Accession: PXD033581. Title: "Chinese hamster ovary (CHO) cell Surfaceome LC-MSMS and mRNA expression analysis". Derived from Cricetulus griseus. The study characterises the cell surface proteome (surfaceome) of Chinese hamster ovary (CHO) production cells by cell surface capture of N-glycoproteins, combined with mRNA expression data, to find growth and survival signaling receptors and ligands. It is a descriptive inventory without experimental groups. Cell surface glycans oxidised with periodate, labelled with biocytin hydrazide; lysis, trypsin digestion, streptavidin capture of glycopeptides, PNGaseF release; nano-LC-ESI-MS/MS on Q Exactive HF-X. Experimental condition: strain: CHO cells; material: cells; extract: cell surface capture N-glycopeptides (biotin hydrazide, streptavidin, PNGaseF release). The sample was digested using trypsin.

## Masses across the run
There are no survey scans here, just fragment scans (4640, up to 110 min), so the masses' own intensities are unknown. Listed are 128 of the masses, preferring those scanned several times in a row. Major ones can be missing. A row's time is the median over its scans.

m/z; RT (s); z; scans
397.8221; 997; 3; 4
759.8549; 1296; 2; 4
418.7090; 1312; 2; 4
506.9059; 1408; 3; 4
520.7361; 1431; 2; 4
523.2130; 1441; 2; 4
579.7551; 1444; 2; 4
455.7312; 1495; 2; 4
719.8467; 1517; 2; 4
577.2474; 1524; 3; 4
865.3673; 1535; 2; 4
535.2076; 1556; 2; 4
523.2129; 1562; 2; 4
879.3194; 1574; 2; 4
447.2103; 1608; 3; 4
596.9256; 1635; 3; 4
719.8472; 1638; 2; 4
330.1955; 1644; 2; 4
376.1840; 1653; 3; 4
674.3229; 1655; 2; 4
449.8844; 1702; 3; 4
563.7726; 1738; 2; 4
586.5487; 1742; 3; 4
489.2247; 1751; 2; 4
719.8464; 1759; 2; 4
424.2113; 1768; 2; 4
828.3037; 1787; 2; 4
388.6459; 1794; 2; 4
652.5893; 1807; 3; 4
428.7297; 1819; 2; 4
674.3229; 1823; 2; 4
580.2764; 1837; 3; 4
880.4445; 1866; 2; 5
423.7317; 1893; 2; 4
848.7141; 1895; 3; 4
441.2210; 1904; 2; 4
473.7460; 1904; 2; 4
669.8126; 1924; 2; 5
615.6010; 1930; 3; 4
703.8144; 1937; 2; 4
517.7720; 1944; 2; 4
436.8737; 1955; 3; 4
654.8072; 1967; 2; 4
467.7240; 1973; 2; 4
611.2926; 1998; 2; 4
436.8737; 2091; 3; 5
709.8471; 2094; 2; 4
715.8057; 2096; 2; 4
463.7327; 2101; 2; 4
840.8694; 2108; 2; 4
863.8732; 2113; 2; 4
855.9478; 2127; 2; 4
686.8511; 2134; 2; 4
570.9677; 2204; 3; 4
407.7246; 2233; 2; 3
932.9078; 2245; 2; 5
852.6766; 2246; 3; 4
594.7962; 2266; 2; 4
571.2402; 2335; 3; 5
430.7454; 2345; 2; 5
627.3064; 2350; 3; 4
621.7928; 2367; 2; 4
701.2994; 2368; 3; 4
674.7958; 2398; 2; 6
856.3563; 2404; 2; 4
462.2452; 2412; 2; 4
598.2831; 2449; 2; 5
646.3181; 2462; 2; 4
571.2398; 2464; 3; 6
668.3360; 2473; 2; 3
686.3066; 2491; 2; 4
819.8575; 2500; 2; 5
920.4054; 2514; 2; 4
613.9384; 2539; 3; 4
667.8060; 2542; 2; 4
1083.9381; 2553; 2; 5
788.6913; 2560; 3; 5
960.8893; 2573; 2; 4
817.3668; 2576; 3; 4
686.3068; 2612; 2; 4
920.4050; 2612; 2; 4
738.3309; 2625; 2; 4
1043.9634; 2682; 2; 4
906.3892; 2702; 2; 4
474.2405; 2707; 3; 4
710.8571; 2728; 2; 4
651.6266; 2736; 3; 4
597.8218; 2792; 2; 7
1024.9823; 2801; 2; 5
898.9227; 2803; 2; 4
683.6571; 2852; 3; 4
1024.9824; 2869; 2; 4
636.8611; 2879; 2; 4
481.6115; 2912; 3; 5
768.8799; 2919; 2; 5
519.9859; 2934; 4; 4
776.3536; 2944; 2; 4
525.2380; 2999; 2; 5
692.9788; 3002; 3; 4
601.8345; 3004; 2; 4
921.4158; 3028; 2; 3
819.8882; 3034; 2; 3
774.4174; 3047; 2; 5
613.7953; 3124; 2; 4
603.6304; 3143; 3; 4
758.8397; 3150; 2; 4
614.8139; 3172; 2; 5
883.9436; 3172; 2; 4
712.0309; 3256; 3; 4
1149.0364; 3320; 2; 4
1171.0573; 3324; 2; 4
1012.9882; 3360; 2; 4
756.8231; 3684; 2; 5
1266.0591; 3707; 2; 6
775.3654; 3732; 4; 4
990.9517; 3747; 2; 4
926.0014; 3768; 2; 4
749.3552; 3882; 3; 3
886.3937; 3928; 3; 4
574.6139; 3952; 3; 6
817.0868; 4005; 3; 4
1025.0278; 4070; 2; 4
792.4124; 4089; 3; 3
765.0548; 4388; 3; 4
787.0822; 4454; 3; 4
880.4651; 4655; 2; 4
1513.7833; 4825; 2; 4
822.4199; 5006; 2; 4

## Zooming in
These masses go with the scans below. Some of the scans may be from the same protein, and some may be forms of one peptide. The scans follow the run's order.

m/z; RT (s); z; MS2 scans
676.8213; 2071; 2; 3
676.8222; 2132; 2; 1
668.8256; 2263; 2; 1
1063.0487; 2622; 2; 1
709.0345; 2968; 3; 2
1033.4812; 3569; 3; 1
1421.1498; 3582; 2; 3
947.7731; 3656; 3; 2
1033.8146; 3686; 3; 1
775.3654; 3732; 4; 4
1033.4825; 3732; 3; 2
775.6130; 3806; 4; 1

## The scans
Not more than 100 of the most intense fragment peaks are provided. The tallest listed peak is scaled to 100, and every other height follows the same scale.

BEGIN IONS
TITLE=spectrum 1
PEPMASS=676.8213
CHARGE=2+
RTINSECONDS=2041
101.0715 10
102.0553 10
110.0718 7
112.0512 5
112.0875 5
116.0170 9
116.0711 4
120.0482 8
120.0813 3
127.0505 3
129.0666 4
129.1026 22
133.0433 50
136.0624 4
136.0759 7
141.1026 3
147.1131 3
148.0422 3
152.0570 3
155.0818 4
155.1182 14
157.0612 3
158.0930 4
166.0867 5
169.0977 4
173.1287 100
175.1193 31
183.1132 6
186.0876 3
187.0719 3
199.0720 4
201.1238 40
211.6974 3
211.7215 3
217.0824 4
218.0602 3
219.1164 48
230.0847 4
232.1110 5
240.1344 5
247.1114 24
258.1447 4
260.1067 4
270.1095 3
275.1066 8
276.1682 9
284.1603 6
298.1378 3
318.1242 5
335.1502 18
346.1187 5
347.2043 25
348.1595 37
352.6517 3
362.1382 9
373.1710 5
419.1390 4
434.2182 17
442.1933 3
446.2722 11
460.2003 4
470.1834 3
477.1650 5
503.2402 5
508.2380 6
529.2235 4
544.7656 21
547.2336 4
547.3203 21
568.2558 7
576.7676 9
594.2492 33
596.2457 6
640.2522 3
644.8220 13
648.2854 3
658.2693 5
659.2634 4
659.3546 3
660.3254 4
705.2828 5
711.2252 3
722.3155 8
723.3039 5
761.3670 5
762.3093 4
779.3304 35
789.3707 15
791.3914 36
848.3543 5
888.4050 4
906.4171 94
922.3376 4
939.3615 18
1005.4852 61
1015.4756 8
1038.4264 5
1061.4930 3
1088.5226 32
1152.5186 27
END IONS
What it could be:
#1 TVM(ox)VDN(deam)ETVATR (very strong)
Explained peaks: y1 = 175.1193, y2 = 276.1682, y3 = 347.2043, y4 = 446.2722, y5 = 547.3203, y7 = 791.3914, y8 = 906.4171, y9 = 1005.4852, y10 = 1152.5186, y10(2+) = 576.7676, b2 = 201.1238, b3 = 348.1595, y1-NH3 = 158.0930, y8-H2O = 888.4050, y10-CH4SO = 1088.5226, y10-CH4SO(2+) = 544.7656, y10-NH3(2+) = 568.2558, b2-H2O = 183.1132, b3-CH4SO = 284.1603, a2 = 173.1287, prec-CH4SO(2+) = 644.8220, internal VM(ox)-CO = 219.1164, internal VM(ox) = 247.1114, internal M(ox)VD = 362.1382, internal M(ox)VDN(deam) = 477.1650, imm. E = 102.0553, imm. R-NH3 = 112.0875

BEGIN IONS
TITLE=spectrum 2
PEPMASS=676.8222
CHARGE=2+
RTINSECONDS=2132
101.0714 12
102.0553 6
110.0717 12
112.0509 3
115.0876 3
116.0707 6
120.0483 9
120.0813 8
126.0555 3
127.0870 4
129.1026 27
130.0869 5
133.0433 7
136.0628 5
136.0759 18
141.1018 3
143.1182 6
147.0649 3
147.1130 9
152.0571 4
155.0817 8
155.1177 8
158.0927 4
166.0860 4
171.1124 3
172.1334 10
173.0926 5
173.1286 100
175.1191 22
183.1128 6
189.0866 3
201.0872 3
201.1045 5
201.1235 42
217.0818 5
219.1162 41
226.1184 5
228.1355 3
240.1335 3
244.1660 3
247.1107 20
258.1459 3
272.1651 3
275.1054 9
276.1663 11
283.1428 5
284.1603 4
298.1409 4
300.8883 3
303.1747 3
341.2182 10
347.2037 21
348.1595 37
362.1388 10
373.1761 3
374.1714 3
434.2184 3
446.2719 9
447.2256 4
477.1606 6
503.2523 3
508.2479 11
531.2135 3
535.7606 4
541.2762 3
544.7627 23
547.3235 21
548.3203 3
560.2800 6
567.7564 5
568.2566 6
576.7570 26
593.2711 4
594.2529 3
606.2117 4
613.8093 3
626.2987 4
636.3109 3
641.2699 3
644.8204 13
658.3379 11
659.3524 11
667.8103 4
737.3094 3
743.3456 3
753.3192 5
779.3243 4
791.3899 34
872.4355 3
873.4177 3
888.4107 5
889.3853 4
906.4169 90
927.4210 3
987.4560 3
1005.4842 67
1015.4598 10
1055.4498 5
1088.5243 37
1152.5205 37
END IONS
Same precursor as scan 1, but 2 min later. Recurring here: that scan's y2, y3, y4, y5, y7, y8, y9 and y10.
What it could be:
#1 TVM(ox)VDN(deam)ETVATR (very strong)
Explained peaks: y1 = 175.1191, y2 = 276.1663, y3 = 347.2037, y4 = 446.2719, y5 = 547.3235, y7 = 791.3899, y8 = 906.4169, y9 = 1005.4842, y10 = 1152.5205, y11(2+) = 626.2987, b2 = 201.1235, b3 = 348.1595, b4 = 447.2256, y1-NH3 = 158.0927, y8-H2O = 888.4107, y8-NH3 = 889.3853, y10-CH4SO = 1088.5243, y10-H2O(2+) = 567.7564, y10-NH3(2+) = 568.2566, b2-H2O = 183.1128, b3-CH4SO = 284.1603, a2 = 173.1286, prec-CH4SO(2+) = 644.8204, prec-H2O(2+) = 667.8103, internal VA-CO = 143.1182, internal AT-H2O = 155.0817, internal VA = 171.1124, internal AT = 173.0926, internal VM(ox)-CO = 219.1162, internal VM(ox) = 247.1107, internal M(ox)VD = 362.1388, imm. E = 102.0553

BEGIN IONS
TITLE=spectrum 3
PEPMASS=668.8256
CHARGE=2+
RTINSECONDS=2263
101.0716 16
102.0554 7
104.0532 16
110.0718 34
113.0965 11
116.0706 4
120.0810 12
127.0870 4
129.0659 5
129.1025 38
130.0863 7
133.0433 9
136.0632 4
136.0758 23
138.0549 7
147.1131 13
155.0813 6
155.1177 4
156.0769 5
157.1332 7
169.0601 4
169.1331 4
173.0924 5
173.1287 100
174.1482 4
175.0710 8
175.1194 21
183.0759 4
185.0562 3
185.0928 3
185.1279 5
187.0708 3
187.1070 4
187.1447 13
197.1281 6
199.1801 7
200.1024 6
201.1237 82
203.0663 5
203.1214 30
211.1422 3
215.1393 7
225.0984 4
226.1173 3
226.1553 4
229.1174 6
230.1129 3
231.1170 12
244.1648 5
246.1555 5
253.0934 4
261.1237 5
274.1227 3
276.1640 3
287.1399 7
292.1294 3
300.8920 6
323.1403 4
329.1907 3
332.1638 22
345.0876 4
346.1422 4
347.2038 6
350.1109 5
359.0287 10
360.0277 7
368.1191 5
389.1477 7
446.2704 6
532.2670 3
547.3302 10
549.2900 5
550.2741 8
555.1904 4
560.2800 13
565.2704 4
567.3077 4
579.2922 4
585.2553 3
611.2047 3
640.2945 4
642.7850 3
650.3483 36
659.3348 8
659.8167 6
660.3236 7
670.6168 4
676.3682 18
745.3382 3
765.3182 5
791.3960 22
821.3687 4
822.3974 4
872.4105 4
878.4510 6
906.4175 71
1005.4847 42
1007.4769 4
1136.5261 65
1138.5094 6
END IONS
Relative to scan 1, the neutral mass is about 15.99 Da lighter. The peaks in common include scan 1's b2, y1, y2, y3, y4, y7, y8 and y9. Moved by the same mass: that scan's b3 to 332.1638, y10 to 1136.5261.
What it could be:
#1 TVMVDN(deam)ETVATR (very strong)
Explained peaks: y1 = 175.1194, y2 = 276.1640, y3 = 347.2038, y4 = 446.2704, y6 = 676.3682, y7 = 791.3960, y8 = 906.4175, y9 = 1005.4847, y10 = 1136.5261, b2 = 201.1237, b3 = 332.1638, y3-H2O = 329.1907, y6-NH3 = 659.3348, a2 = 173.1287, prec-H2O(2+) = 659.8167, internal AT-H2O = 155.0813, internal AT = 173.0924, internal VM-CO = 203.1214, internal VM = 231.1170, internal MVD = 346.1422, imm. E = 102.0554, imm. M = 104.0532, prec-H2O(2+)+i = 660.3236

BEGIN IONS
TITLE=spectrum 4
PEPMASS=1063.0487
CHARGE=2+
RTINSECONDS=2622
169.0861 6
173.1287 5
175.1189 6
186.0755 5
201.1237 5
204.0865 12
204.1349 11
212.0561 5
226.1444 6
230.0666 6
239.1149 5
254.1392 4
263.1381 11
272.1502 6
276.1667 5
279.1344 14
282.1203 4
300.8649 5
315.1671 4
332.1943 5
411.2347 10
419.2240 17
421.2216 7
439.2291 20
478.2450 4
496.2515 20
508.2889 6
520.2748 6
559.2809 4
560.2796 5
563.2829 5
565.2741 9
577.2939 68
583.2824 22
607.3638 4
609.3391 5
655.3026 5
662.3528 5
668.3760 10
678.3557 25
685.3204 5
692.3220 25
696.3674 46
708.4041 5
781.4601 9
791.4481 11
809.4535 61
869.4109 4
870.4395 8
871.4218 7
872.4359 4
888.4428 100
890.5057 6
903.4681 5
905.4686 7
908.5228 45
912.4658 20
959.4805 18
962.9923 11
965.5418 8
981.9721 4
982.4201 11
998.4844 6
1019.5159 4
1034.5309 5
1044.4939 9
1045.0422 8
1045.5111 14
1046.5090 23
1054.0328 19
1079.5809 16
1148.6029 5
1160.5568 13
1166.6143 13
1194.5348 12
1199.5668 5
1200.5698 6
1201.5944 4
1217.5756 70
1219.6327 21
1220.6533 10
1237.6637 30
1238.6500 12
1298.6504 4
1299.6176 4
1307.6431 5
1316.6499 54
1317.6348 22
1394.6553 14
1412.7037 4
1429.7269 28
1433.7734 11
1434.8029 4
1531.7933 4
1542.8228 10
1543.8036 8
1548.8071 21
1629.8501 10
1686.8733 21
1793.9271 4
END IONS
What it could be:
#1 SLTHGSLIVGNSAPVN(deam)GTSQGK (very strong)
Explained peaks: y2 = 204.1349, y3 = 332.1943, y4 = 419.2240, y5 = 520.2748, y6 = 577.2939, y7 = 692.3220, y9 = 888.4428, y10 = 959.4805, y11 = 1046.5090, y12 = 1160.5568, y13 = 1217.5756, y14 = 1316.6499, y15 = 1429.7269, y16 = 1542.8228, y17 = 1629.8501, y18 = 1686.8733, y19(2+) = 912.4658, y20(2+) = 962.9923, b2 = 201.1237, b4 = 439.2291, b5 = 496.2515, b6 = 583.2824, b7 = 696.3674, b8 = 809.4535, b9 = 908.5228, b10 = 965.5418, b11 = 1079.5809, b12 = 1166.6143, b13 = 1237.6637, b15 = 1433.7734, b16 = 1548.8071, b19 = 1793.9271, y3-NH3 = 315.1671, y6-H2O = 559.2809, y9-H2O = 870.4395, y9-NH3 = 871.4218, y13-H2O = 1199.5668, y14-H2O = 1298.6504, y14-NH3 = 1299.6176, y15-NH3 = 1412.7037, y19-H2O(2+) = 903.4681, b4-H2O = 421.2216, b5-H2O = 478.2450, b6-H2O = 565.2741, b7-H2O = 678.3557, b8-H2O = 791.4481, b9-H2O = 890.5057, b12-H2O = 1148.6029, b13-H2O = 1219.6327, b16-NH3 = 1531.7933, a2 = 173.1287, a4 = 411.2347, a7 = 668.3760, a8 = 781.4601, prec-H2O(2+) = 1054.0328, internal TH = 239.1149, internal HGS = 282.1203, y13-H2O+i = 1200.5698

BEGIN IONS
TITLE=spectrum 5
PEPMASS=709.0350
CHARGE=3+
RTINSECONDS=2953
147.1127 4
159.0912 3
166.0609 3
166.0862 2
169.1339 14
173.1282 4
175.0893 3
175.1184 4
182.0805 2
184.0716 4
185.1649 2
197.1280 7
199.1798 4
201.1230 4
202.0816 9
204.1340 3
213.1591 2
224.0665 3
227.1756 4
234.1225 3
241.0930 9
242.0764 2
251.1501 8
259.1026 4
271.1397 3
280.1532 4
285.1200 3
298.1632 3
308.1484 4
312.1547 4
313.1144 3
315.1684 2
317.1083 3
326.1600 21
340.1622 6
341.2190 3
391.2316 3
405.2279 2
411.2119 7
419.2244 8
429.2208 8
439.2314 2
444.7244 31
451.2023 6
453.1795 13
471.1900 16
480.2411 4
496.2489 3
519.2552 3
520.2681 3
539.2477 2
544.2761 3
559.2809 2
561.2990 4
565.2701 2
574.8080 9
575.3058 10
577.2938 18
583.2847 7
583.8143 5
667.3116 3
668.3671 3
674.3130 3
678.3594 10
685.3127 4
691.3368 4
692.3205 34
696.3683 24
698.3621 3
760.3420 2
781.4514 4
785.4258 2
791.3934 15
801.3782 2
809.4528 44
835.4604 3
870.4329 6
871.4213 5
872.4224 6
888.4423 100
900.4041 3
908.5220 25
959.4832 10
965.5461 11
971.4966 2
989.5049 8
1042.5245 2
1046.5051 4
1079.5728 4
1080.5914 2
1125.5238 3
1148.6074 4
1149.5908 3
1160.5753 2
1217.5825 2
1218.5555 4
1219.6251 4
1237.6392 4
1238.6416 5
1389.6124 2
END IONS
Same neutral mass as scan 4, in a different charge state, but 6 min later. Recurring here: scan 4's y5, y6, y7, y9, y10, y11, y12 and y13.
What it could be:
#1 SLTHGSLIVGNSAPVN(deam)GTSQGK (very strong)
Explained peaks: y1 = 147.1127, y2 = 204.1340, y4 = 419.2244, y5 = 520.2681, y6 = 577.2938, y7 = 692.3205, y8 = 791.3934, y9 = 888.4423, y9(2+) = 444.7244, y10 = 959.4832, y10(2+) = 480.2411, y11 = 1046.5051, y12 = 1160.5753, y13 = 1217.5825, b2 = 201.1230, b4 = 439.2314, b5 = 496.2489, b6 = 583.2847, b7 = 696.3683, b8 = 809.4528, b8(2+) = 405.2279, b9 = 908.5220, b10 = 965.5461, b11 = 1079.5728, b12(2+) = 583.8143, b13 = 1237.6392, y3-NH3 = 315.1684, y6-H2O = 559.2809, y7-H2O = 674.3130, y9-H2O = 870.4329, y9-NH3 = 871.4213, b6-H2O = 565.2701, b7-H2O = 678.3594, b12-H2O = 1148.6074, b12-NH3 = 1149.5908, b12-H2O(2+) = 574.8080, b12-NH3(2+) = 575.3058, b13-H2O = 1219.6251, a2 = 173.1282, a8 = 781.4514, internal PV-CO = 169.1339, internal NS-H2O = 184.0716, internal IV-CO = 185.1649, internal PV = 197.1280, internal LI-CO = 199.1798, internal NS = 202.0816, internal IV = 213.1591, internal LI = 227.1756, internal GNS-H2O = 241.0930, internal GNS = 259.1026, internal VGN = 271.1397, internal PVN(deam) = 312.1547, b13+i = 1238.6416

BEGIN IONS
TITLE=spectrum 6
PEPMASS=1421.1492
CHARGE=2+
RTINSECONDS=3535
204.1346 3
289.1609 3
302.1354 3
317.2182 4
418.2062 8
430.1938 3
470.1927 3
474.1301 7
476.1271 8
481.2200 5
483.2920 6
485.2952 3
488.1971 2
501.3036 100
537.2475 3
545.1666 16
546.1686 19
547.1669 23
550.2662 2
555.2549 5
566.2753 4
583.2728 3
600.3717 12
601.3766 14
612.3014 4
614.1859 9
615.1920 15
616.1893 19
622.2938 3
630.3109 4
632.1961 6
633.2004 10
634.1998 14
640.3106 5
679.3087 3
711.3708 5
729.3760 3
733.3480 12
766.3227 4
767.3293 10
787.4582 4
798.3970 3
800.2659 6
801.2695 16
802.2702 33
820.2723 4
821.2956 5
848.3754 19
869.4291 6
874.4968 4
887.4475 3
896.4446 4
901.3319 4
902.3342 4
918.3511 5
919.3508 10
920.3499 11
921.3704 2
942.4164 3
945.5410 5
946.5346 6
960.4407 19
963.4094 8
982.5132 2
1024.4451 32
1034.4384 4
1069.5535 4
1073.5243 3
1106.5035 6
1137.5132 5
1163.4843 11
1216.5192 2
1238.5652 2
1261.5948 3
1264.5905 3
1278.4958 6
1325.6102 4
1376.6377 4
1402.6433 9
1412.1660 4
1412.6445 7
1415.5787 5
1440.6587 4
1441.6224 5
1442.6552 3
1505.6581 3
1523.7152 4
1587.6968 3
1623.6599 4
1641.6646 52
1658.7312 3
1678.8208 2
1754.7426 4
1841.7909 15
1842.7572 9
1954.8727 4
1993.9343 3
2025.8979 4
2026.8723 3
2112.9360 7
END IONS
What it could be:
#1 TVNSLN(deam)VSAISIPEHDEADDISDENR (moderate)
#2 TVN(deam)SLNVSAISIPEHDEADDISDENR (very weak)
Same sequence; the site is what is uncertain.
Explained peaks (best match): y2 = 289.1609, y3 = 418.2062, y6 = 733.3480, y7 = 848.3754, y8 = 963.4094, y9 = 1034.4384, y10 = 1163.4843, y11 = 1278.4958, y12 = 1415.5787, y14 = 1641.6646, y15 = 1754.7426, y16 = 1841.7909, y17 = 1954.8727, y18 = 2025.8979, y19 = 2112.9360, y20(2+) = 1106.5035, b6 = 630.3109, b7 = 729.3760, b9 = 887.4475, b16 = 1678.8208, b19 = 1993.9343, y14-H2O = 1623.6599, b6-H2O = 612.3014, b7-H2O = 711.3708, b8-H2O = 798.3970, b9-H2O = 869.4291, b10-H2O = 982.5132, b11-H2O = 1069.5535, prec-H2O(2+) = 1412.1660, prec-NH3(2+) = 1412.6445, internal N(deam)VS = 302.1354, internal NSLN(deam) = 430.1938

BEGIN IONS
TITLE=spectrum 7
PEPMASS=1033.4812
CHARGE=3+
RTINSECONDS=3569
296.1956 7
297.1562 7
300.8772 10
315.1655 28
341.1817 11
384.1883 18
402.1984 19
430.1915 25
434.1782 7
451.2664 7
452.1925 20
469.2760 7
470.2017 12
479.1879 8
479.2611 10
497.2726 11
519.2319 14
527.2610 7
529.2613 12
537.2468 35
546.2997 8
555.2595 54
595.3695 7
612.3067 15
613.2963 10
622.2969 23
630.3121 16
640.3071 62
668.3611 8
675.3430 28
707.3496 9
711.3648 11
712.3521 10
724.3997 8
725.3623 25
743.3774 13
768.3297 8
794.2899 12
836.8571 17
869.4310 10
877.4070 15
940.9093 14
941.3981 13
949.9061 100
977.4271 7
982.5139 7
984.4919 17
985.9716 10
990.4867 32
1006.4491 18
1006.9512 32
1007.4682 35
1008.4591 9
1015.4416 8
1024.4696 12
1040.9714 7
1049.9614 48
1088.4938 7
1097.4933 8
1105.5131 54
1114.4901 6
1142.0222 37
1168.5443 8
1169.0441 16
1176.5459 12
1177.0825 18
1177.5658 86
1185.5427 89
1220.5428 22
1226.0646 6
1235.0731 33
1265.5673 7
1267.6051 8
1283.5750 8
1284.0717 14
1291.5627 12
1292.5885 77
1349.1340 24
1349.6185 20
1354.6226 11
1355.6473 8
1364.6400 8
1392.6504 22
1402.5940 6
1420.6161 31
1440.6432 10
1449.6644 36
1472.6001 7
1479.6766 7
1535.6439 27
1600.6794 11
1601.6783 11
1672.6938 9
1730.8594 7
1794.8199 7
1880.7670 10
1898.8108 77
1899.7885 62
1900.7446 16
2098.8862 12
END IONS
What it could be:
#1 TVNSLN(deam)VSAISIPEHDEADDISDENREK (very strong)
Explained peaks: y4 = 546.2997, y5 = 675.3430, y7 = 877.4070, y8 = 990.4867, y9 = 1105.5131, y10 = 1220.5428, y11 = 1291.5627, y12 = 1420.6161, y13 = 1535.6439, y13(2+) = 768.3297, y14 = 1672.6938, y14(2+) = 836.8571, y16 = 1898.8108, y16(2+) = 949.9061, y17(2+) = 1006.4491, y18(2+) = 1049.9614, y20(2+) = 1142.0222, y21(2+) = 1185.5427, y22(2+) = 1235.0731, y23(2+) = 1292.5885, y24(2+) = 1349.1340, y25(2+) = 1392.6504, y26(2+) = 1449.6644, b3 = 315.1655, b4 = 402.1984, b6 = 630.3121, y9-NH3 = 1088.4938, y12-H2O = 1402.5940, y16-H2O = 1880.7670, y16-H2O(2+) = 940.9093, y16-NH3(2+) = 941.3981, y18-H2O(2+) = 1040.9714, y19-H2O(2+) = 1097.4933, y21-H2O(2+) = 1176.5459, y22-H2O(2+) = 1226.0646, y23-H2O(2+) = 1283.5750, y23-NH3(2+) = 1284.0717, y26-H2O(2+) = 1440.6432, b3-H2O = 297.1562, b4-H2O = 384.1883, b5-H2O = 497.2726, b6-H2O = 612.3067, b7-H2O = 711.3648, b7-NH3 = 712.3521, b9-H2O = 869.4310, b10-H2O = 982.5139, internal NSLN(deam) = 430.1915, internal PEHD = 479.1879, y17(2+)+i = 1006.9512

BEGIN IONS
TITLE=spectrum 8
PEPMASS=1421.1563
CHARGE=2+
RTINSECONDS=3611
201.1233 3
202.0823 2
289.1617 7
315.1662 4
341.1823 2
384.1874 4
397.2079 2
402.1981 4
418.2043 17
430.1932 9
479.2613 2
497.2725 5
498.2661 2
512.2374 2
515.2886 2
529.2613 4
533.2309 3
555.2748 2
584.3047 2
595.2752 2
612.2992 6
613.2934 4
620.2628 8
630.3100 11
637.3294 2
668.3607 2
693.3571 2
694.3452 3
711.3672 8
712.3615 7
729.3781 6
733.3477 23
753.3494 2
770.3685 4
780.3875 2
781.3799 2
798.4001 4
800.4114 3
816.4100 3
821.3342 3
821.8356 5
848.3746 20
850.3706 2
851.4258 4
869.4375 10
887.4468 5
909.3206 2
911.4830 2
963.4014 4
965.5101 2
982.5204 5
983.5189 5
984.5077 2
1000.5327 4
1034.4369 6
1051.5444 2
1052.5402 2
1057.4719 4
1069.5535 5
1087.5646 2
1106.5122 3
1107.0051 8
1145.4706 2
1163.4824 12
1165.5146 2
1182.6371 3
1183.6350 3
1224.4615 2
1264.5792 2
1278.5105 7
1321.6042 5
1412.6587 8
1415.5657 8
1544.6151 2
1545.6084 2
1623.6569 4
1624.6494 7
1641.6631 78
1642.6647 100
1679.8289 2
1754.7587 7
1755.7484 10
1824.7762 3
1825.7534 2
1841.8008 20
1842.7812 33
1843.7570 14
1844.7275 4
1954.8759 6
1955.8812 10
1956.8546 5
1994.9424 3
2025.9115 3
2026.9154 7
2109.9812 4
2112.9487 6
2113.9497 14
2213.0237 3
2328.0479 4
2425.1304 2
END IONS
Compared with scan 7, the neutral mass is about 257.12 Da lighter. The peaks in common include scan 7's b3, b4 and b6. Moved by the same mass: that scan's y8 to 733.3477 (y6 here), y9 to 848.3746 (y7 here), y10 to 963.4014 (y8 here), y11 to 1034.4369 (y9 here), y12 to 1163.4824 (y10 here).
What it could be:
#1 TVNSLN(deam)VSAISIPEHDEADDISDENR (very strong)
Explained peaks: y2 = 289.1617, y3 = 418.2043, y4 = 533.2309, y5 = 620.2628, y6 = 733.3477, y7 = 848.3746, y8 = 963.4014, y9 = 1034.4369, y10 = 1163.4824, y11 = 1278.5105, y12 = 1415.5657, y13 = 1544.6151, y14 = 1641.6631, y14(2+) = 821.3342, y15 = 1754.7587, y17 = 1954.8759, y18 = 2025.9115, y19 = 2112.9487, y20(2+) = 1106.5122, b2 = 201.1233, b3 = 315.1662, b4 = 402.1981, b6 = 630.3100, b7 = 729.3781, b8 = 816.4100, b9 = 887.4468, b10 = 1000.5327, b11 = 1087.5646, y10-H2O = 1145.4706, y14-H2O = 1623.6569, y14-NH3 = 1624.6494, b4-H2O = 384.1874, b5-H2O = 497.2725, b6-H2O = 612.2992, b7-H2O = 711.3672, b8-H2O = 798.4001, b9-H2O = 869.4375, b10-H2O = 982.5204, b11-H2O = 1069.5535, b12-H2O = 1182.6371, internal NS = 202.0823, internal NSLN(deam) = 430.1932, y14(2+)+i = 821.8356, b10-H2O+i = 983.5189, b12-H2O+i = 1183.6350, y13+i = 1545.6084, y14+i = 1642.6647, y15+i = 1755.7484, y17+i = 1955.8812, y18+i = 2026.9154, y19+i = 2113.9497

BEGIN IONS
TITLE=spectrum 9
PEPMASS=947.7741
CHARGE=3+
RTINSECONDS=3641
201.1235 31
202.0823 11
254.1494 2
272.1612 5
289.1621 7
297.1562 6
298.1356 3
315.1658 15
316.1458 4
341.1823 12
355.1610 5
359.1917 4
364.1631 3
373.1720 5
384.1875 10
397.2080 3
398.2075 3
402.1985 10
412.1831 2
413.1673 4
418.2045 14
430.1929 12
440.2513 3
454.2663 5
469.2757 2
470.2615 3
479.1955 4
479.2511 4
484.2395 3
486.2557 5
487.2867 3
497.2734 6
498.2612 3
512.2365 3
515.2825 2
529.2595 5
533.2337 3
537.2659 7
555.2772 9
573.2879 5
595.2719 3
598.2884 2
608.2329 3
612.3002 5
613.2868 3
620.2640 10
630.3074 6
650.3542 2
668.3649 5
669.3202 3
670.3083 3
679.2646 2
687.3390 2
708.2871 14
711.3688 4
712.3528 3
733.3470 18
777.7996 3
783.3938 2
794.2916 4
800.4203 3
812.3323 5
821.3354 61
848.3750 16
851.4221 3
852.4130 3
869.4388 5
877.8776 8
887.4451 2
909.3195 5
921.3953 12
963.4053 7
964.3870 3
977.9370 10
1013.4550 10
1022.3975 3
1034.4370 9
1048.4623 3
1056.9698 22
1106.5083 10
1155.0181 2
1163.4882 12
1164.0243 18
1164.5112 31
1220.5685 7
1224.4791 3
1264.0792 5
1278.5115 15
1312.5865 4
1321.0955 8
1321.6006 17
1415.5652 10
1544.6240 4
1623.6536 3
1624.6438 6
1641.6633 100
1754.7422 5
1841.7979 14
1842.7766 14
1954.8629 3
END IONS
Same neutral mass as scan 8, in a different charge state. Recurring here: that scan's y11, y12, y13, y14, y14(2+), y15, y17 and y20(2+).
What it could be:
#1 TVNSLN(deam)VSAISIPEHDEADDISDENR (very strong)
Explained peaks: y2 = 289.1621, y3 = 418.2045, y4 = 533.2337, y5 = 620.2640, y6 = 733.3470, y7 = 848.3750, y8 = 963.4053, y9 = 1034.4370, y10 = 1163.4882, y11 = 1278.5115, y12 = 1415.5652, y12(2+) = 708.2871, y13 = 1544.6240, y14 = 1641.6633, y14(2+) = 821.3354, y15 = 1754.7422, y15(2+) = 877.8776, y16 = 1841.7979, y16(2+) = 921.3953, y17 = 1954.8629, y17(2+) = 977.9370, y18(2+) = 1013.4550, y19(2+) = 1056.9698, y20(2+) = 1106.5083, y21(2+) = 1164.0243, y22(2+) = 1220.5685, y23(2+) = 1264.0792, y24(2+) = 1321.0955, b2 = 201.1235, b3 = 315.1658, b4 = 402.1985, b5 = 515.2825, b6 = 630.3074, b9 = 887.4451, y14-H2O = 1623.6536, y14-NH3 = 1624.6438, y14-H2O(2+) = 812.3323, y19-NH3(2+) = 1048.4623, y21-H2O(2+) = 1155.0181, y24-NH3(2+) = 1312.5865, b3-H2O = 297.1562, b3-NH3 = 298.1356, b4-H2O = 384.1875, b5-H2O = 497.2734, b5-NH3 = 498.2612, b6-H2O = 612.3002, b6-NH3 = 613.2868, b7-H2O = 711.3688, b7-NH3 = 712.3528, b9-H2O = 869.4388, a5 = 487.2867, internal NS = 202.0823, internal SAI-H2O = 254.1494, internal SAI = 272.1612, internal SAIS = 359.1917, internal PEH = 364.1631, internal N(deam)VSA = 373.1720, internal NSLN(deam) = 430.1929, internal PEHDE = 608.2329, internal PEHDEA = 679.2646, y24(2+)+i = 1321.6006

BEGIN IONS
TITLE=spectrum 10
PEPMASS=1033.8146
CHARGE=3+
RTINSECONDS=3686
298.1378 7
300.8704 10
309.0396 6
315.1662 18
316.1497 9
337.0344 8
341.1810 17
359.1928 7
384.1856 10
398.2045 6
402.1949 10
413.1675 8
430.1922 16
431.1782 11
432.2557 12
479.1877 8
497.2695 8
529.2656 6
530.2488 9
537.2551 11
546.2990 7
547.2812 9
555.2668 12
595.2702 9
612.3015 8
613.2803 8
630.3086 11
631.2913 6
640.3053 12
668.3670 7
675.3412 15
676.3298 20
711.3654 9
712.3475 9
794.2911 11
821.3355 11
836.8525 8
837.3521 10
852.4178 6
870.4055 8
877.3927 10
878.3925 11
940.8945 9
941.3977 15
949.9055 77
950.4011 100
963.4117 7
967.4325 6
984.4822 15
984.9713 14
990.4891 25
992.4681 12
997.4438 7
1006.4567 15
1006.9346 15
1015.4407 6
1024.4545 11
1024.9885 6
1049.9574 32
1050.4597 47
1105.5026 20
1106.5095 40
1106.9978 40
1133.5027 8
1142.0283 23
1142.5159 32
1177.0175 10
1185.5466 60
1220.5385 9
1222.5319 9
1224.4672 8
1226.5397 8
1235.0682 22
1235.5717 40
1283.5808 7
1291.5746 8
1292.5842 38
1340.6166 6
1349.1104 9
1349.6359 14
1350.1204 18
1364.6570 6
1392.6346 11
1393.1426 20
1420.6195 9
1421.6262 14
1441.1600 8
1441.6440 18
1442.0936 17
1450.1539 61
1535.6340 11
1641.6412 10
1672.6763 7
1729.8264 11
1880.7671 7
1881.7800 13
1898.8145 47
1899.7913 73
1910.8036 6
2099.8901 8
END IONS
What it could be:
#1 TVNSLN(deam)VSAISIPEHDEADDISDENREK as its M+1 isotope (moderate)
Explained peaks: y3 = 432.2557, y4 = 546.2990, y5 = 675.3412, y7 = 877.3927, y8 = 990.4891, y9 = 1105.5026, y10 = 1220.5385, y11 = 1291.5746, y12 = 1420.6195, y13 = 1535.6340, y14 = 1672.6763, y14(2+) = 836.8525, y16 = 1898.8145, y16(2+) = 949.9055, y17(2+) = 1006.4567, y18(2+) = 1049.9574, y19(2+) = 1106.5095, y20(2+) = 1142.0283, y21(2+) = 1185.5466, y22(2+) = 1235.0682, y23(2+) = 1292.5842, y24(2+) = 1349.1104, y25(2+) = 1392.6346, b3 = 315.1662, b4 = 402.1949, b6 = 630.3086, y4-NH3 = 529.2656, y7-H2O(2+) = 430.1922, y16-H2O = 1880.7671, y16-NH3 = 1881.7800, y16-H2O(2+) = 940.8945, y16-NH3(2+) = 941.3977, y17-H2O(2+) = 997.4438, y20-NH3(2+) = 1133.5027, y21-NH3(2+) = 1177.0175, y22-NH3(2+) = 1226.5397, y23-H2O(2+) = 1283.5808, y24-NH3(2+) = 1340.6166, y26-NH3(2+) = 1441.1600, b3-NH3 = 298.1378, b4-H2O = 384.1856, b5-H2O = 497.2695, b6-H2O = 612.3015, b6-NH3 = 613.2803, b7-H2O = 711.3654, b7-NH3 = 712.3475, b9-NH3 = 870.4055, internal SLN(deam) = 316.1497, internal SAIS = 359.1928, internal DDIS = 431.1782, internal PEHD = 479.1877, y14(2+)+i = 837.3521, y7+i = 878.3925, y16(2+)+i = 950.4011, y18(2+)+i = 1050.4597, y22(2+)+i = 1235.5717, y25(2+)+i = 1393.1426, y12+i = 1421.6262

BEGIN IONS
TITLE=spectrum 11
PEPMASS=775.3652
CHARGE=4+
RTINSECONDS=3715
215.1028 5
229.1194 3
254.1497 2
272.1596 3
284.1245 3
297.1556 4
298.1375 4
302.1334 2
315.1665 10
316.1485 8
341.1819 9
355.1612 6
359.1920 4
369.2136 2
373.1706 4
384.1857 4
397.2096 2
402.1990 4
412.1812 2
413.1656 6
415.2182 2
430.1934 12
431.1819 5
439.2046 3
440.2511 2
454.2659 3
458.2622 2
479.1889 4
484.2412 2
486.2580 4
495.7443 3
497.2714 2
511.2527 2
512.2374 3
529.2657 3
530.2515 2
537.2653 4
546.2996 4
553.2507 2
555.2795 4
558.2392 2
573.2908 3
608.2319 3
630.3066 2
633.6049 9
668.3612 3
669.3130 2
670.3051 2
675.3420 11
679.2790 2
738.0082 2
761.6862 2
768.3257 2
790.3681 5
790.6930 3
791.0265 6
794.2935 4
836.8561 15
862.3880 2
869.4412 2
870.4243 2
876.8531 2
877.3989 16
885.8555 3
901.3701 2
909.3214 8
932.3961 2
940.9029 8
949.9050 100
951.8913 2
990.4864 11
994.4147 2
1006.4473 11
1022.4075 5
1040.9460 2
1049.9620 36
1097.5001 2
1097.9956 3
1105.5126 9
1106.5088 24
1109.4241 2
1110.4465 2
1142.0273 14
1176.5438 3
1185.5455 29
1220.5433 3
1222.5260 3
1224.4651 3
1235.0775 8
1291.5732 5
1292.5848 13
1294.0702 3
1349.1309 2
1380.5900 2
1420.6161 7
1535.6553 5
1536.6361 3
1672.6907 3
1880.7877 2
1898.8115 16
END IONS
Same neutral mass as scan 7, at another charge, but 2 min later. Recurring here: scan 7's y16(2+), y17(2+), y18(2+), y20(2+), y21(2+), y22(2+), y23(2+) and y24(2+).
What it could be:
#1 TVNSLN(deam)VSAISIPEHDEADDISDENREK (strong)
Explained peaks: y4 = 546.2996, y5 = 675.3420, y6 = 790.3681, y7 = 877.3989, y7(2+) = 439.2046, y8 = 990.4864, y8(2+) = 495.7443, y9 = 1105.5126, y10 = 1220.5433, y11 = 1291.5732, y12 = 1420.6161, y13 = 1535.6553, y13(2+) = 768.3257, y14 = 1672.6907, y14(2+) = 836.8561, y14(3+) = 558.2392, y15(2+) = 901.3701, y16 = 1898.8115, y16(2+) = 949.9050, y16(3+) = 633.6049, y17(2+) = 1006.4473, y18(2+) = 1049.9620, y19(2+) = 1106.5088, y19(3+) = 738.0082, y20(2+) = 1142.0273, y20(3+) = 761.6862, y21(2+) = 1185.5455, y21(3+) = 790.6930, y22(2+) = 1235.0775, y23(2+) = 1292.5848, y24(2+) = 1349.1309, b3 = 315.1665, b4 = 402.1990, b6 = 630.3066, y4-NH3 = 529.2657, y7-H2O(2+) = 430.1934, y16-H2O = 1880.7877, y16-H2O(2+) = 940.9029, y18-H2O(2+) = 1040.9460, y19-H2O(2+) = 1097.5001, y19-NH3(2+) = 1097.9956, y21-H2O(2+) = 1176.5438, b3-H2O = 297.1556, b3-NH3 = 298.1375, b4-H2O = 384.1857, b5-H2O = 497.2714, b9-H2O = 869.4412, b9-NH3 = 870.4243, internal N(deam)V = 215.1028, internal LN(deam) = 229.1194, internal SAI-H2O = 254.1497, internal SAI = 272.1596, internal N(deam)VS-H2O = 284.1245, internal N(deam)VS = 302.1334, internal SLN(deam) = 316.1485, internal SAIS = 359.1920, internal N(deam)VSA = 373.1706, internal SLN(deam)V = 415.2182, internal PEHD = 479.1889, internal PEHDE = 608.2319, y21(3+)+i = 791.0265

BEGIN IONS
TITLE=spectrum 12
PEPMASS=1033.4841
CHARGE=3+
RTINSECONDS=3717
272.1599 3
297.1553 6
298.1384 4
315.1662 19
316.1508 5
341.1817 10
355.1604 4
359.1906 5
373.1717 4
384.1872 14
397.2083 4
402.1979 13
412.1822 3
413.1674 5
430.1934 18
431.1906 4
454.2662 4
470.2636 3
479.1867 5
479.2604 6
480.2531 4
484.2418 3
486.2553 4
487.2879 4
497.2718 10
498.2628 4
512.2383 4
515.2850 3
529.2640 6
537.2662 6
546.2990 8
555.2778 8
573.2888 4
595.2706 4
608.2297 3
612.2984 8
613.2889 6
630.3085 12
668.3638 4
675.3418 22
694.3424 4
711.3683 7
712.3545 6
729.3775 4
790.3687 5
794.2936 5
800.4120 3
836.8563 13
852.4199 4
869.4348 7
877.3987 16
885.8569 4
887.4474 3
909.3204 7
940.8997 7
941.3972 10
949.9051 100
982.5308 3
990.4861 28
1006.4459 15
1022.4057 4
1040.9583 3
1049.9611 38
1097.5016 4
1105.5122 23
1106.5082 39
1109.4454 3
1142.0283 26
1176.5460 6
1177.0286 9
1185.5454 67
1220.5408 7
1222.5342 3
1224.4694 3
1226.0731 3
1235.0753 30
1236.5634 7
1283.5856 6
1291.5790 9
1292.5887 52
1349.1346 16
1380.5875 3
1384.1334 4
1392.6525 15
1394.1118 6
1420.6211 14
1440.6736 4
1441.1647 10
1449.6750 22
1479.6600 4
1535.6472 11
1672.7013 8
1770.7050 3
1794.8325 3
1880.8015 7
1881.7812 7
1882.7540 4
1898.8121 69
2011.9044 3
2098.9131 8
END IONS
Same neutral mass as scan 11, at another charge and at about the same time. The peaks in common include scan 11's y17(2+), y18(2+), y19(2+), y20(2+), y21(2+), y22(2+), y23(2+) and y24(2+).
What it could be:
#1 TVNSLN(deam)VSAISIPEHDEADDISDENREK (very strong)
Explained peaks: y4 = 546.2990, y5 = 675.3418, y6 = 790.3687, y7 = 877.3987, y8 = 990.4861, y9 = 1105.5122, y10 = 1220.5408, y11 = 1291.5790, y12 = 1420.6211, y13 = 1535.6472, y14 = 1672.7013, y14(2+) = 836.8563, y16 = 1898.8121, y16(2+) = 949.9051, y17 = 2011.9044, y17(2+) = 1006.4459, y18 = 2098.9131, y18(2+) = 1049.9611, y19(2+) = 1106.5082, y20(2+) = 1142.0283, y21(2+) = 1185.5454, y22(2+) = 1235.0753, y23(2+) = 1292.5887, y24(2+) = 1349.1346, y25(2+) = 1392.6525, y26(2+) = 1449.6750, b3 = 315.1662, b4 = 402.1979, b5 = 515.2850, b6 = 630.3085, b7 = 729.3775, b9 = 887.4474, y16-H2O = 1880.8015, y16-NH3 = 1881.7812, y16-H2O(2+) = 940.8997, y16-NH3(2+) = 941.3972, y18-H2O(2+) = 1040.9583, y19-H2O(2+) = 1097.5016, y21-H2O(2+) = 1176.5460, y21-NH3(2+) = 1177.0286, y22-H2O(2+) = 1226.0731, y23-H2O(2+) = 1283.5856, y25-NH3(2+) = 1384.1334, y26-H2O(2+) = 1440.6736, y26-NH3(2+) = 1441.1647, b3-H2O = 297.1553, b3-NH3 = 298.1384, b4-H2O = 384.1872, b5-H2O = 497.2718, b6-H2O = 612.2984, b6-NH3 = 613.2889, b7-H2O = 711.3683, b7-NH3 = 712.3545, b9-H2O = 869.4348, b10-H2O = 982.5308, a5 = 487.2879, internal SAI = 272.1599, internal SLN(deam) = 316.1508, internal SAIS = 359.1906, internal N(deam)VSA = 373.1717, internal NSLN(deam) = 430.1934, internal PEHD = 479.1867, internal PEHDE = 608.2297

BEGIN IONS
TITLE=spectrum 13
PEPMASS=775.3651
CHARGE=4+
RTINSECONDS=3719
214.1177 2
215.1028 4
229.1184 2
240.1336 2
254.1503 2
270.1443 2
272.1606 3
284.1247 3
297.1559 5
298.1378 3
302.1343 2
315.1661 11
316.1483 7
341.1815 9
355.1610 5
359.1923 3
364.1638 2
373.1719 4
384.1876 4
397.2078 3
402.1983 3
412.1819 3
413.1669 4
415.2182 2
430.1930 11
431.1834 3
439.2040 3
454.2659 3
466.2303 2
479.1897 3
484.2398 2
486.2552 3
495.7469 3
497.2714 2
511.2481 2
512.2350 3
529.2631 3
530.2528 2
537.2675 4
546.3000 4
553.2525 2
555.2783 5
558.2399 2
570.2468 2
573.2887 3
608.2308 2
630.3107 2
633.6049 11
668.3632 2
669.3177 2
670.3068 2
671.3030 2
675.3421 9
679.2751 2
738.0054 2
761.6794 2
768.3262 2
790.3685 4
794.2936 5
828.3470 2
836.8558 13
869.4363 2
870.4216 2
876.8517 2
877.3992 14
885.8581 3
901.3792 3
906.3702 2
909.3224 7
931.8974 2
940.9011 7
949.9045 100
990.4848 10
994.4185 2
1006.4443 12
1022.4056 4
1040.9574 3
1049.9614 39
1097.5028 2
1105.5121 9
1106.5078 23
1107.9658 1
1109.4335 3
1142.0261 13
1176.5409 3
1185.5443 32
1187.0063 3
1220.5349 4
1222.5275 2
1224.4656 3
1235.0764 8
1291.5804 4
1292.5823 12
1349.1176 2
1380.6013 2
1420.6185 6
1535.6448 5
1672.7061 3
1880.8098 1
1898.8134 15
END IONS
Same precursor as scan 11 and at about the same time. The peaks in common include that scan's y19(2+), y19(3+), y20(2+), y20(3+), y21(2+), y22(2+), y23(2+) and y24(2+).
What it could be:
#1 TVNSLN(deam)VSAISIPEHDEADDISDENREK (very strong)
Explained peaks: y4 = 546.3000, y5 = 675.3421, y6 = 790.3685, y7 = 877.3992, y7(2+) = 439.2040, y8 = 990.4848, y8(2+) = 495.7469, y9 = 1105.5121, y10 = 1220.5349, y11 = 1291.5804, y12 = 1420.6185, y13 = 1535.6448, y13(2+) = 768.3262, y14 = 1672.7061, y14(2+) = 836.8558, y14(3+) = 558.2399, y15(2+) = 901.3792, y16 = 1898.8134, y16(2+) = 949.9045, y16(3+) = 633.6049, y17(2+) = 1006.4443, y17(3+) = 671.3030, y18(2+) = 1049.9614, y19(2+) = 1106.5078, y19(3+) = 738.0054, y20(2+) = 1142.0261, y20(3+) = 761.6794, y21(2+) = 1185.5443, y22(2+) = 1235.0764, y23(2+) = 1292.5823, y24(2+) = 1349.1176, b3 = 315.1661, b4 = 402.1983, b6 = 630.3107, y14-NH3(2+) = 828.3470, y16-H2O(2+) = 940.9011, y18-H2O(2+) = 1040.9574, y19-H2O(2+) = 1097.5028, y21-H2O(2+) = 1176.5409, b3-H2O = 297.1559, b3-NH3 = 298.1378, b4-H2O = 384.1876, b5-H2O = 497.2714, b9-H2O = 869.4363, b9-NH3 = 870.4216, internal VN = 214.1177, internal N(deam)V = 215.1028, internal LN(deam) = 229.1184, internal SAI-H2O = 254.1503, internal SAI = 272.1606, internal N(deam)VS-H2O = 284.1247, internal N(deam)VS = 302.1343, internal SLN(deam) = 316.1483, internal SAIS = 359.1923, internal PEH = 364.1638, internal N(deam)VSA = 373.1719, internal SLN(deam)V = 415.2182, internal NSLN(deam) = 430.1930, internal PEHD = 479.1897, internal PEHDE = 608.2308

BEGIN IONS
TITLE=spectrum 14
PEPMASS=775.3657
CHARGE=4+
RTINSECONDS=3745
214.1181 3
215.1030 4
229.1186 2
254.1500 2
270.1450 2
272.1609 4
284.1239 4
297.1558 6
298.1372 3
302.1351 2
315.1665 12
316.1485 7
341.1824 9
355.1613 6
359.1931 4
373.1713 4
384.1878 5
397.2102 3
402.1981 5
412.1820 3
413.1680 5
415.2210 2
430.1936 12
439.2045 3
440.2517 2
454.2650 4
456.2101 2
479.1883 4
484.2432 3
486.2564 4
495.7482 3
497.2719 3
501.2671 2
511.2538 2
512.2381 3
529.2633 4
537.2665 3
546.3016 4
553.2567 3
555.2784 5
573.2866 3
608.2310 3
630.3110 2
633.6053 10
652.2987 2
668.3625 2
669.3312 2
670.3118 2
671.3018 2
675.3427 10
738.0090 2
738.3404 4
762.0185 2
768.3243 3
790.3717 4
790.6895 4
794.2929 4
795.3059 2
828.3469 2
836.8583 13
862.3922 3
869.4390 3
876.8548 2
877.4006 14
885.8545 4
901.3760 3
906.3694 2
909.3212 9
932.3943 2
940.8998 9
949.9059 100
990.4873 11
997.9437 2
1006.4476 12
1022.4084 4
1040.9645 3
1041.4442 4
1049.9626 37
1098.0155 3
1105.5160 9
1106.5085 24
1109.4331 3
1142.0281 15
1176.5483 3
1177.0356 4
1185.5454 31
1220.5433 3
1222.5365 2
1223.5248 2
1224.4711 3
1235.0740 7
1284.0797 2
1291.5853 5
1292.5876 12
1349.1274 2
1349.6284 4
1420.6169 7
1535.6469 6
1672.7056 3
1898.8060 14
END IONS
Same precursor as scan 11. Recurring here: scan 11's y19(2+), y19(3+), y20(2+), y21(2+), y21(3+), y22(2+), y23(2+) and y24(2+).
What it could be:
#1 TVNSLN(deam)VSAISIPEHDEADDISDENREK (very strong)
Explained peaks: y4 = 546.3016, y5 = 675.3427, y6 = 790.3717, y7 = 877.4006, y7(2+) = 439.2045, y8 = 990.4873, y8(2+) = 495.7482, y9 = 1105.5160, y9(2+) = 553.2567, y10 = 1220.5433, y11 = 1291.5853, y12 = 1420.6169, y13 = 1535.6469, y13(2+) = 768.3243, y14 = 1672.7056, y14(2+) = 836.8583, y15(2+) = 901.3760, y16 = 1898.8060, y16(2+) = 949.9059, y16(3+) = 633.6053, y17(2+) = 1006.4476, y17(3+) = 671.3018, y18(2+) = 1049.9626, y19(2+) = 1106.5085, y19(3+) = 738.0090, y20(2+) = 1142.0281, y21(2+) = 1185.5454, y21(3+) = 790.6895, y22(2+) = 1235.0740, y23(2+) = 1292.5876, y24(2+) = 1349.1274, b3 = 315.1665, b4 = 402.1981, b6 = 630.3110, y7-H2O(2+) = 430.1936, y14-NH3(2+) = 828.3469, y16-H2O(2+) = 940.8998, y17-NH3(2+) = 997.9437, y18-H2O(2+) = 1040.9645, y18-NH3(2+) = 1041.4442, y21-H2O(2+) = 1176.5483, y21-NH3(2+) = 1177.0356, y23-NH3(2+) = 1284.0797, b3-H2O = 297.1558, b3-NH3 = 298.1372, b4-H2O = 384.1878, b5-H2O = 497.2719, b9-H2O = 869.4390, internal VN = 214.1181, internal N(deam)V = 215.1030, internal LN(deam) = 229.1186, internal SAI-H2O = 254.1500, internal SAI = 272.1609, internal N(deam)VS-H2O = 284.1239, internal N(deam)VS = 302.1351, internal SLN(deam) = 316.1485, internal SAIS = 359.1931, internal N(deam)VSA = 373.1713, internal SLN(deam)V = 415.2210, internal PEHD = 479.1883, internal PEHDE = 608.2310, y19(3+)+i = 738.3404, y24(2+)+i = 1349.6284

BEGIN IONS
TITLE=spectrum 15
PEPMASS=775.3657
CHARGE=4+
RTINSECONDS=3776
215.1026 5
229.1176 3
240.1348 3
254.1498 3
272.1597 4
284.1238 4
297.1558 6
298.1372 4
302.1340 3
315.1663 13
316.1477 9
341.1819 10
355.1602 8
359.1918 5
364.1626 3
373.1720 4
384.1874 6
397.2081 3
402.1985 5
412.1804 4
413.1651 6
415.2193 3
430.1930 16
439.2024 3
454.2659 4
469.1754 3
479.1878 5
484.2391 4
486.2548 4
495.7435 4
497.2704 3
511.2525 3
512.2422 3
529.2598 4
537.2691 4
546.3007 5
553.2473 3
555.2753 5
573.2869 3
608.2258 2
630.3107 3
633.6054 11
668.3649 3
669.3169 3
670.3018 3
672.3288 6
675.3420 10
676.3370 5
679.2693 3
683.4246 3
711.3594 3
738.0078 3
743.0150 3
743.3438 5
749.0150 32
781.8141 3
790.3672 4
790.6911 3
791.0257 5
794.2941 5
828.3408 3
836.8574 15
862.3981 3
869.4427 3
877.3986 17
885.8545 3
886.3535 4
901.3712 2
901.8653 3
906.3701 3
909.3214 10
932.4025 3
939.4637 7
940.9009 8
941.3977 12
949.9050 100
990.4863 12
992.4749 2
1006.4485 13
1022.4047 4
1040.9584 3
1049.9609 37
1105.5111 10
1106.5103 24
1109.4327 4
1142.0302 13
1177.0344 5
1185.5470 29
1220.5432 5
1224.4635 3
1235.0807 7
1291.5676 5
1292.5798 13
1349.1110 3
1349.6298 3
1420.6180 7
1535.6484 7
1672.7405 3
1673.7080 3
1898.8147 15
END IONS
Same precursor as scan 14. The peaks in common include that scan's y19(2+), y19(3+), y20(2+), y21(2+), y21(3+), y22(2+), y23(2+) and y24(2+).
What it could be:
#1 TVNSLN(deam)VSAISIPEHDEADDISDENREK (strong)
Explained peaks: y4 = 546.3007, y5 = 675.3420, y6 = 790.3672, y7 = 877.3986, y7(2+) = 439.2024, y8 = 990.4863, y8(2+) = 495.7435, y9 = 1105.5111, y10 = 1220.5432, y11 = 1291.5676, y12 = 1420.6180, y13 = 1535.6484, y14(2+) = 836.8574, y15(2+) = 901.3712, y16 = 1898.8147, y16(2+) = 949.9050, y16(3+) = 633.6054, y17(2+) = 1006.4485, y18(2+) = 1049.9609, y19(2+) = 1106.5103, y19(3+) = 738.0078, y20(2+) = 1142.0302, y21(2+) = 1185.5470, y21(3+) = 790.6911, y22(2+) = 1235.0807, y23(2+) = 1292.5798, y24(2+) = 1349.1110, b3 = 315.1663, b4 = 402.1985, b6 = 630.3107, y7-H2O(2+) = 430.1930, y14-NH3(2+) = 828.3408, y16-H2O(2+) = 940.9009, y16-NH3(2+) = 941.3977, y18-H2O(2+) = 1040.9584, y21-NH3(2+) = 1177.0344, b3-H2O = 297.1558, b3-NH3 = 298.1372, b4-H2O = 384.1874, b5-H2O = 497.2704, b7-H2O = 711.3594, b9-H2O = 869.4427, internal N(deam)V = 215.1026, internal LN(deam) = 229.1176, internal SAI-H2O = 254.1498, internal SAI = 272.1597, internal N(deam)VS-H2O = 284.1238, internal N(deam)VS = 302.1340, internal SLN(deam) = 316.1477, internal SAIS = 359.1918, internal PEH = 364.1626, internal N(deam)VSA = 373.1720, internal SLN(deam)V = 415.2193, internal PEHD = 479.1878, internal PEHDEA = 679.2693, y21(3+)+i = 791.0257, y15(2+)+i = 901.8653

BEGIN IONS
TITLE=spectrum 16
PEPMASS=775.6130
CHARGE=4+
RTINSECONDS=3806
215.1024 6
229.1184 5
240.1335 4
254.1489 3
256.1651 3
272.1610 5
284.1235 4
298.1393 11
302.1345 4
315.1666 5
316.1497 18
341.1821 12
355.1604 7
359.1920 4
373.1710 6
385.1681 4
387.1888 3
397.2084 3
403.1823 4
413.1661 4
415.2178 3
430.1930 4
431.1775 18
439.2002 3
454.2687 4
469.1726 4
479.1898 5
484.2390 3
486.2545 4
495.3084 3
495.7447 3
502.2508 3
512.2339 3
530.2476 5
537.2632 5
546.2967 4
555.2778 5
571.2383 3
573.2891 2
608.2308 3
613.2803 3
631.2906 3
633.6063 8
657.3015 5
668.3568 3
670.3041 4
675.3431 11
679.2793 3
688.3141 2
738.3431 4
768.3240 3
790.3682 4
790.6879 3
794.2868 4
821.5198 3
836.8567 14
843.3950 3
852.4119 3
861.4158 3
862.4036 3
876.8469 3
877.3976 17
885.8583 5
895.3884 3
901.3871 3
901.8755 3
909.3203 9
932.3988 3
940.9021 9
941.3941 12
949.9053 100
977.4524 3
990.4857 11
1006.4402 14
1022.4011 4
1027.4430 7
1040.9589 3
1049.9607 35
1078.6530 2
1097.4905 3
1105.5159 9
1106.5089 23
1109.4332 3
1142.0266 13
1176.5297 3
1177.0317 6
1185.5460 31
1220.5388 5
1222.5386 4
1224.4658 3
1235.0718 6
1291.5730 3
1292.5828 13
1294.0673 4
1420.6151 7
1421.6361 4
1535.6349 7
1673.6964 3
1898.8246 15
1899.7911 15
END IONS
Compared with scan 14, this peptide measures about 0.99 Da heavier. Recurring here: that scan's y17(2+), y18(2+), y19(2+), y20(2+), y21(2+), y21(3+), y22(2+) and y23(2+). Moved by the same mass: scan 14's b3 to 316.1497, b4 to 403.1823, b6 to 631.2906.
What it could be:
#1 TVN(deam)SLN(deam)VSAISIPEHDEADDISDENREK (strong)
Explained peaks: y4 = 546.2967, y5 = 675.3431, y6 = 790.3682, y7 = 877.3976, y7(2+) = 439.2002, y8 = 990.4857, y8(2+) = 495.7447, y9 = 1105.5159, y10 = 1220.5388, y11 = 1291.5730, y12 = 1420.6151, y13 = 1535.6349, y13(2+) = 768.3240, y14(2+) = 836.8567, y15(2+) = 901.3871, y16 = 1898.8246, y16(2+) = 949.9053, y16(3+) = 633.6063, y17(2+) = 1006.4402, y18(2+) = 1049.9607, y19(2+) = 1106.5089, y20(2+) = 1142.0266, y21(2+) = 1185.5460, y21(3+) = 790.6879, y22(2+) = 1235.0718, y23(2+) = 1292.5828, b3 = 316.1497, b4 = 403.1823, b6 = 631.2906, y7-H2O(2+) = 430.1930, y16-H2O(2+) = 940.9021, y16-NH3(2+) = 941.3941, y18-H2O(2+) = 1040.9589, y19-H2O(2+) = 1097.4905, y21-H2O(2+) = 1176.5297, y21-NH3(2+) = 1177.0317, b3-H2O = 298.1393, b4-H2O = 385.1681, b6-H2O = 613.2803, internal VN(deam) = 215.1024, internal LN(deam) = 229.1184, internal SAI-H2O = 254.1489, internal SAI = 272.1610, internal VN(deam)S-H2O = 284.1235, internal VN(deam)S = 302.1345, internal SAIS = 359.1920, internal N(deam)VSA = 373.1710, internal VN(deam)SL = 415.2178, internal N(deam)SLN(deam) = 431.1775, internal PEHD = 479.1898, internal PEHDE = 608.2308

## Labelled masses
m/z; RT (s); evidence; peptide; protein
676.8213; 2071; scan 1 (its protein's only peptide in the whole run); TVM(ox)VDN(deam)ETVATR; Slc12a4 (rests on one peptide)
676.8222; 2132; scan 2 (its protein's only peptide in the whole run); TVM(ox)VDN(deam)ETVATR; Slc12a4 (rests on one peptide)
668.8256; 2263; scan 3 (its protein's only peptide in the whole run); TVMVDN(deam)ETVATR; Slc12a4 (rests on one peptide)
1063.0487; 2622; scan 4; SLTHGSLIVGNSAPVN(deam)GTSQGK; Hspg2
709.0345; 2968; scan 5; SLTHGSLIVGNSAPVN(deam)GTSQGK; Hspg2
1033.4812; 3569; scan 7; TVNSLN(deam)VSAISIPEHDEADDISDENREK; Alcam
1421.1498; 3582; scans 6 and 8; TVNSLN(deam)VSAISIPEHDEADDISDENR; Alcam
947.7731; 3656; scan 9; TVNSLN(deam)VSAISIPEHDEADDISDENR; Alcam
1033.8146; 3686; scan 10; TVNSLN(deam)VSAISIPEHDEADDISDENREK as its M+1 isotope (uncertain); Alcam, if the peptide is right
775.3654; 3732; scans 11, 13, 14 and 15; TVNSLN(deam)VSAISIPEHDEADDISDENREK; Alcam
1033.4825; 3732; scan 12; TVNSLN(deam)VSAISIPEHDEADDISDENREK; Alcam
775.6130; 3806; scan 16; TVN(deam)SLN(deam)VSAISIPEHDEADDISDENREK; Alcam

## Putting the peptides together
- Scans 6, 7, 8, 9, 11, 12, 13, 14, 15 and 16: 2 peptides of CD166 antigen (Alcam, G3HRF8). These scans cover residues 494-521 of its 583 residues. Scan 10 may belong here too.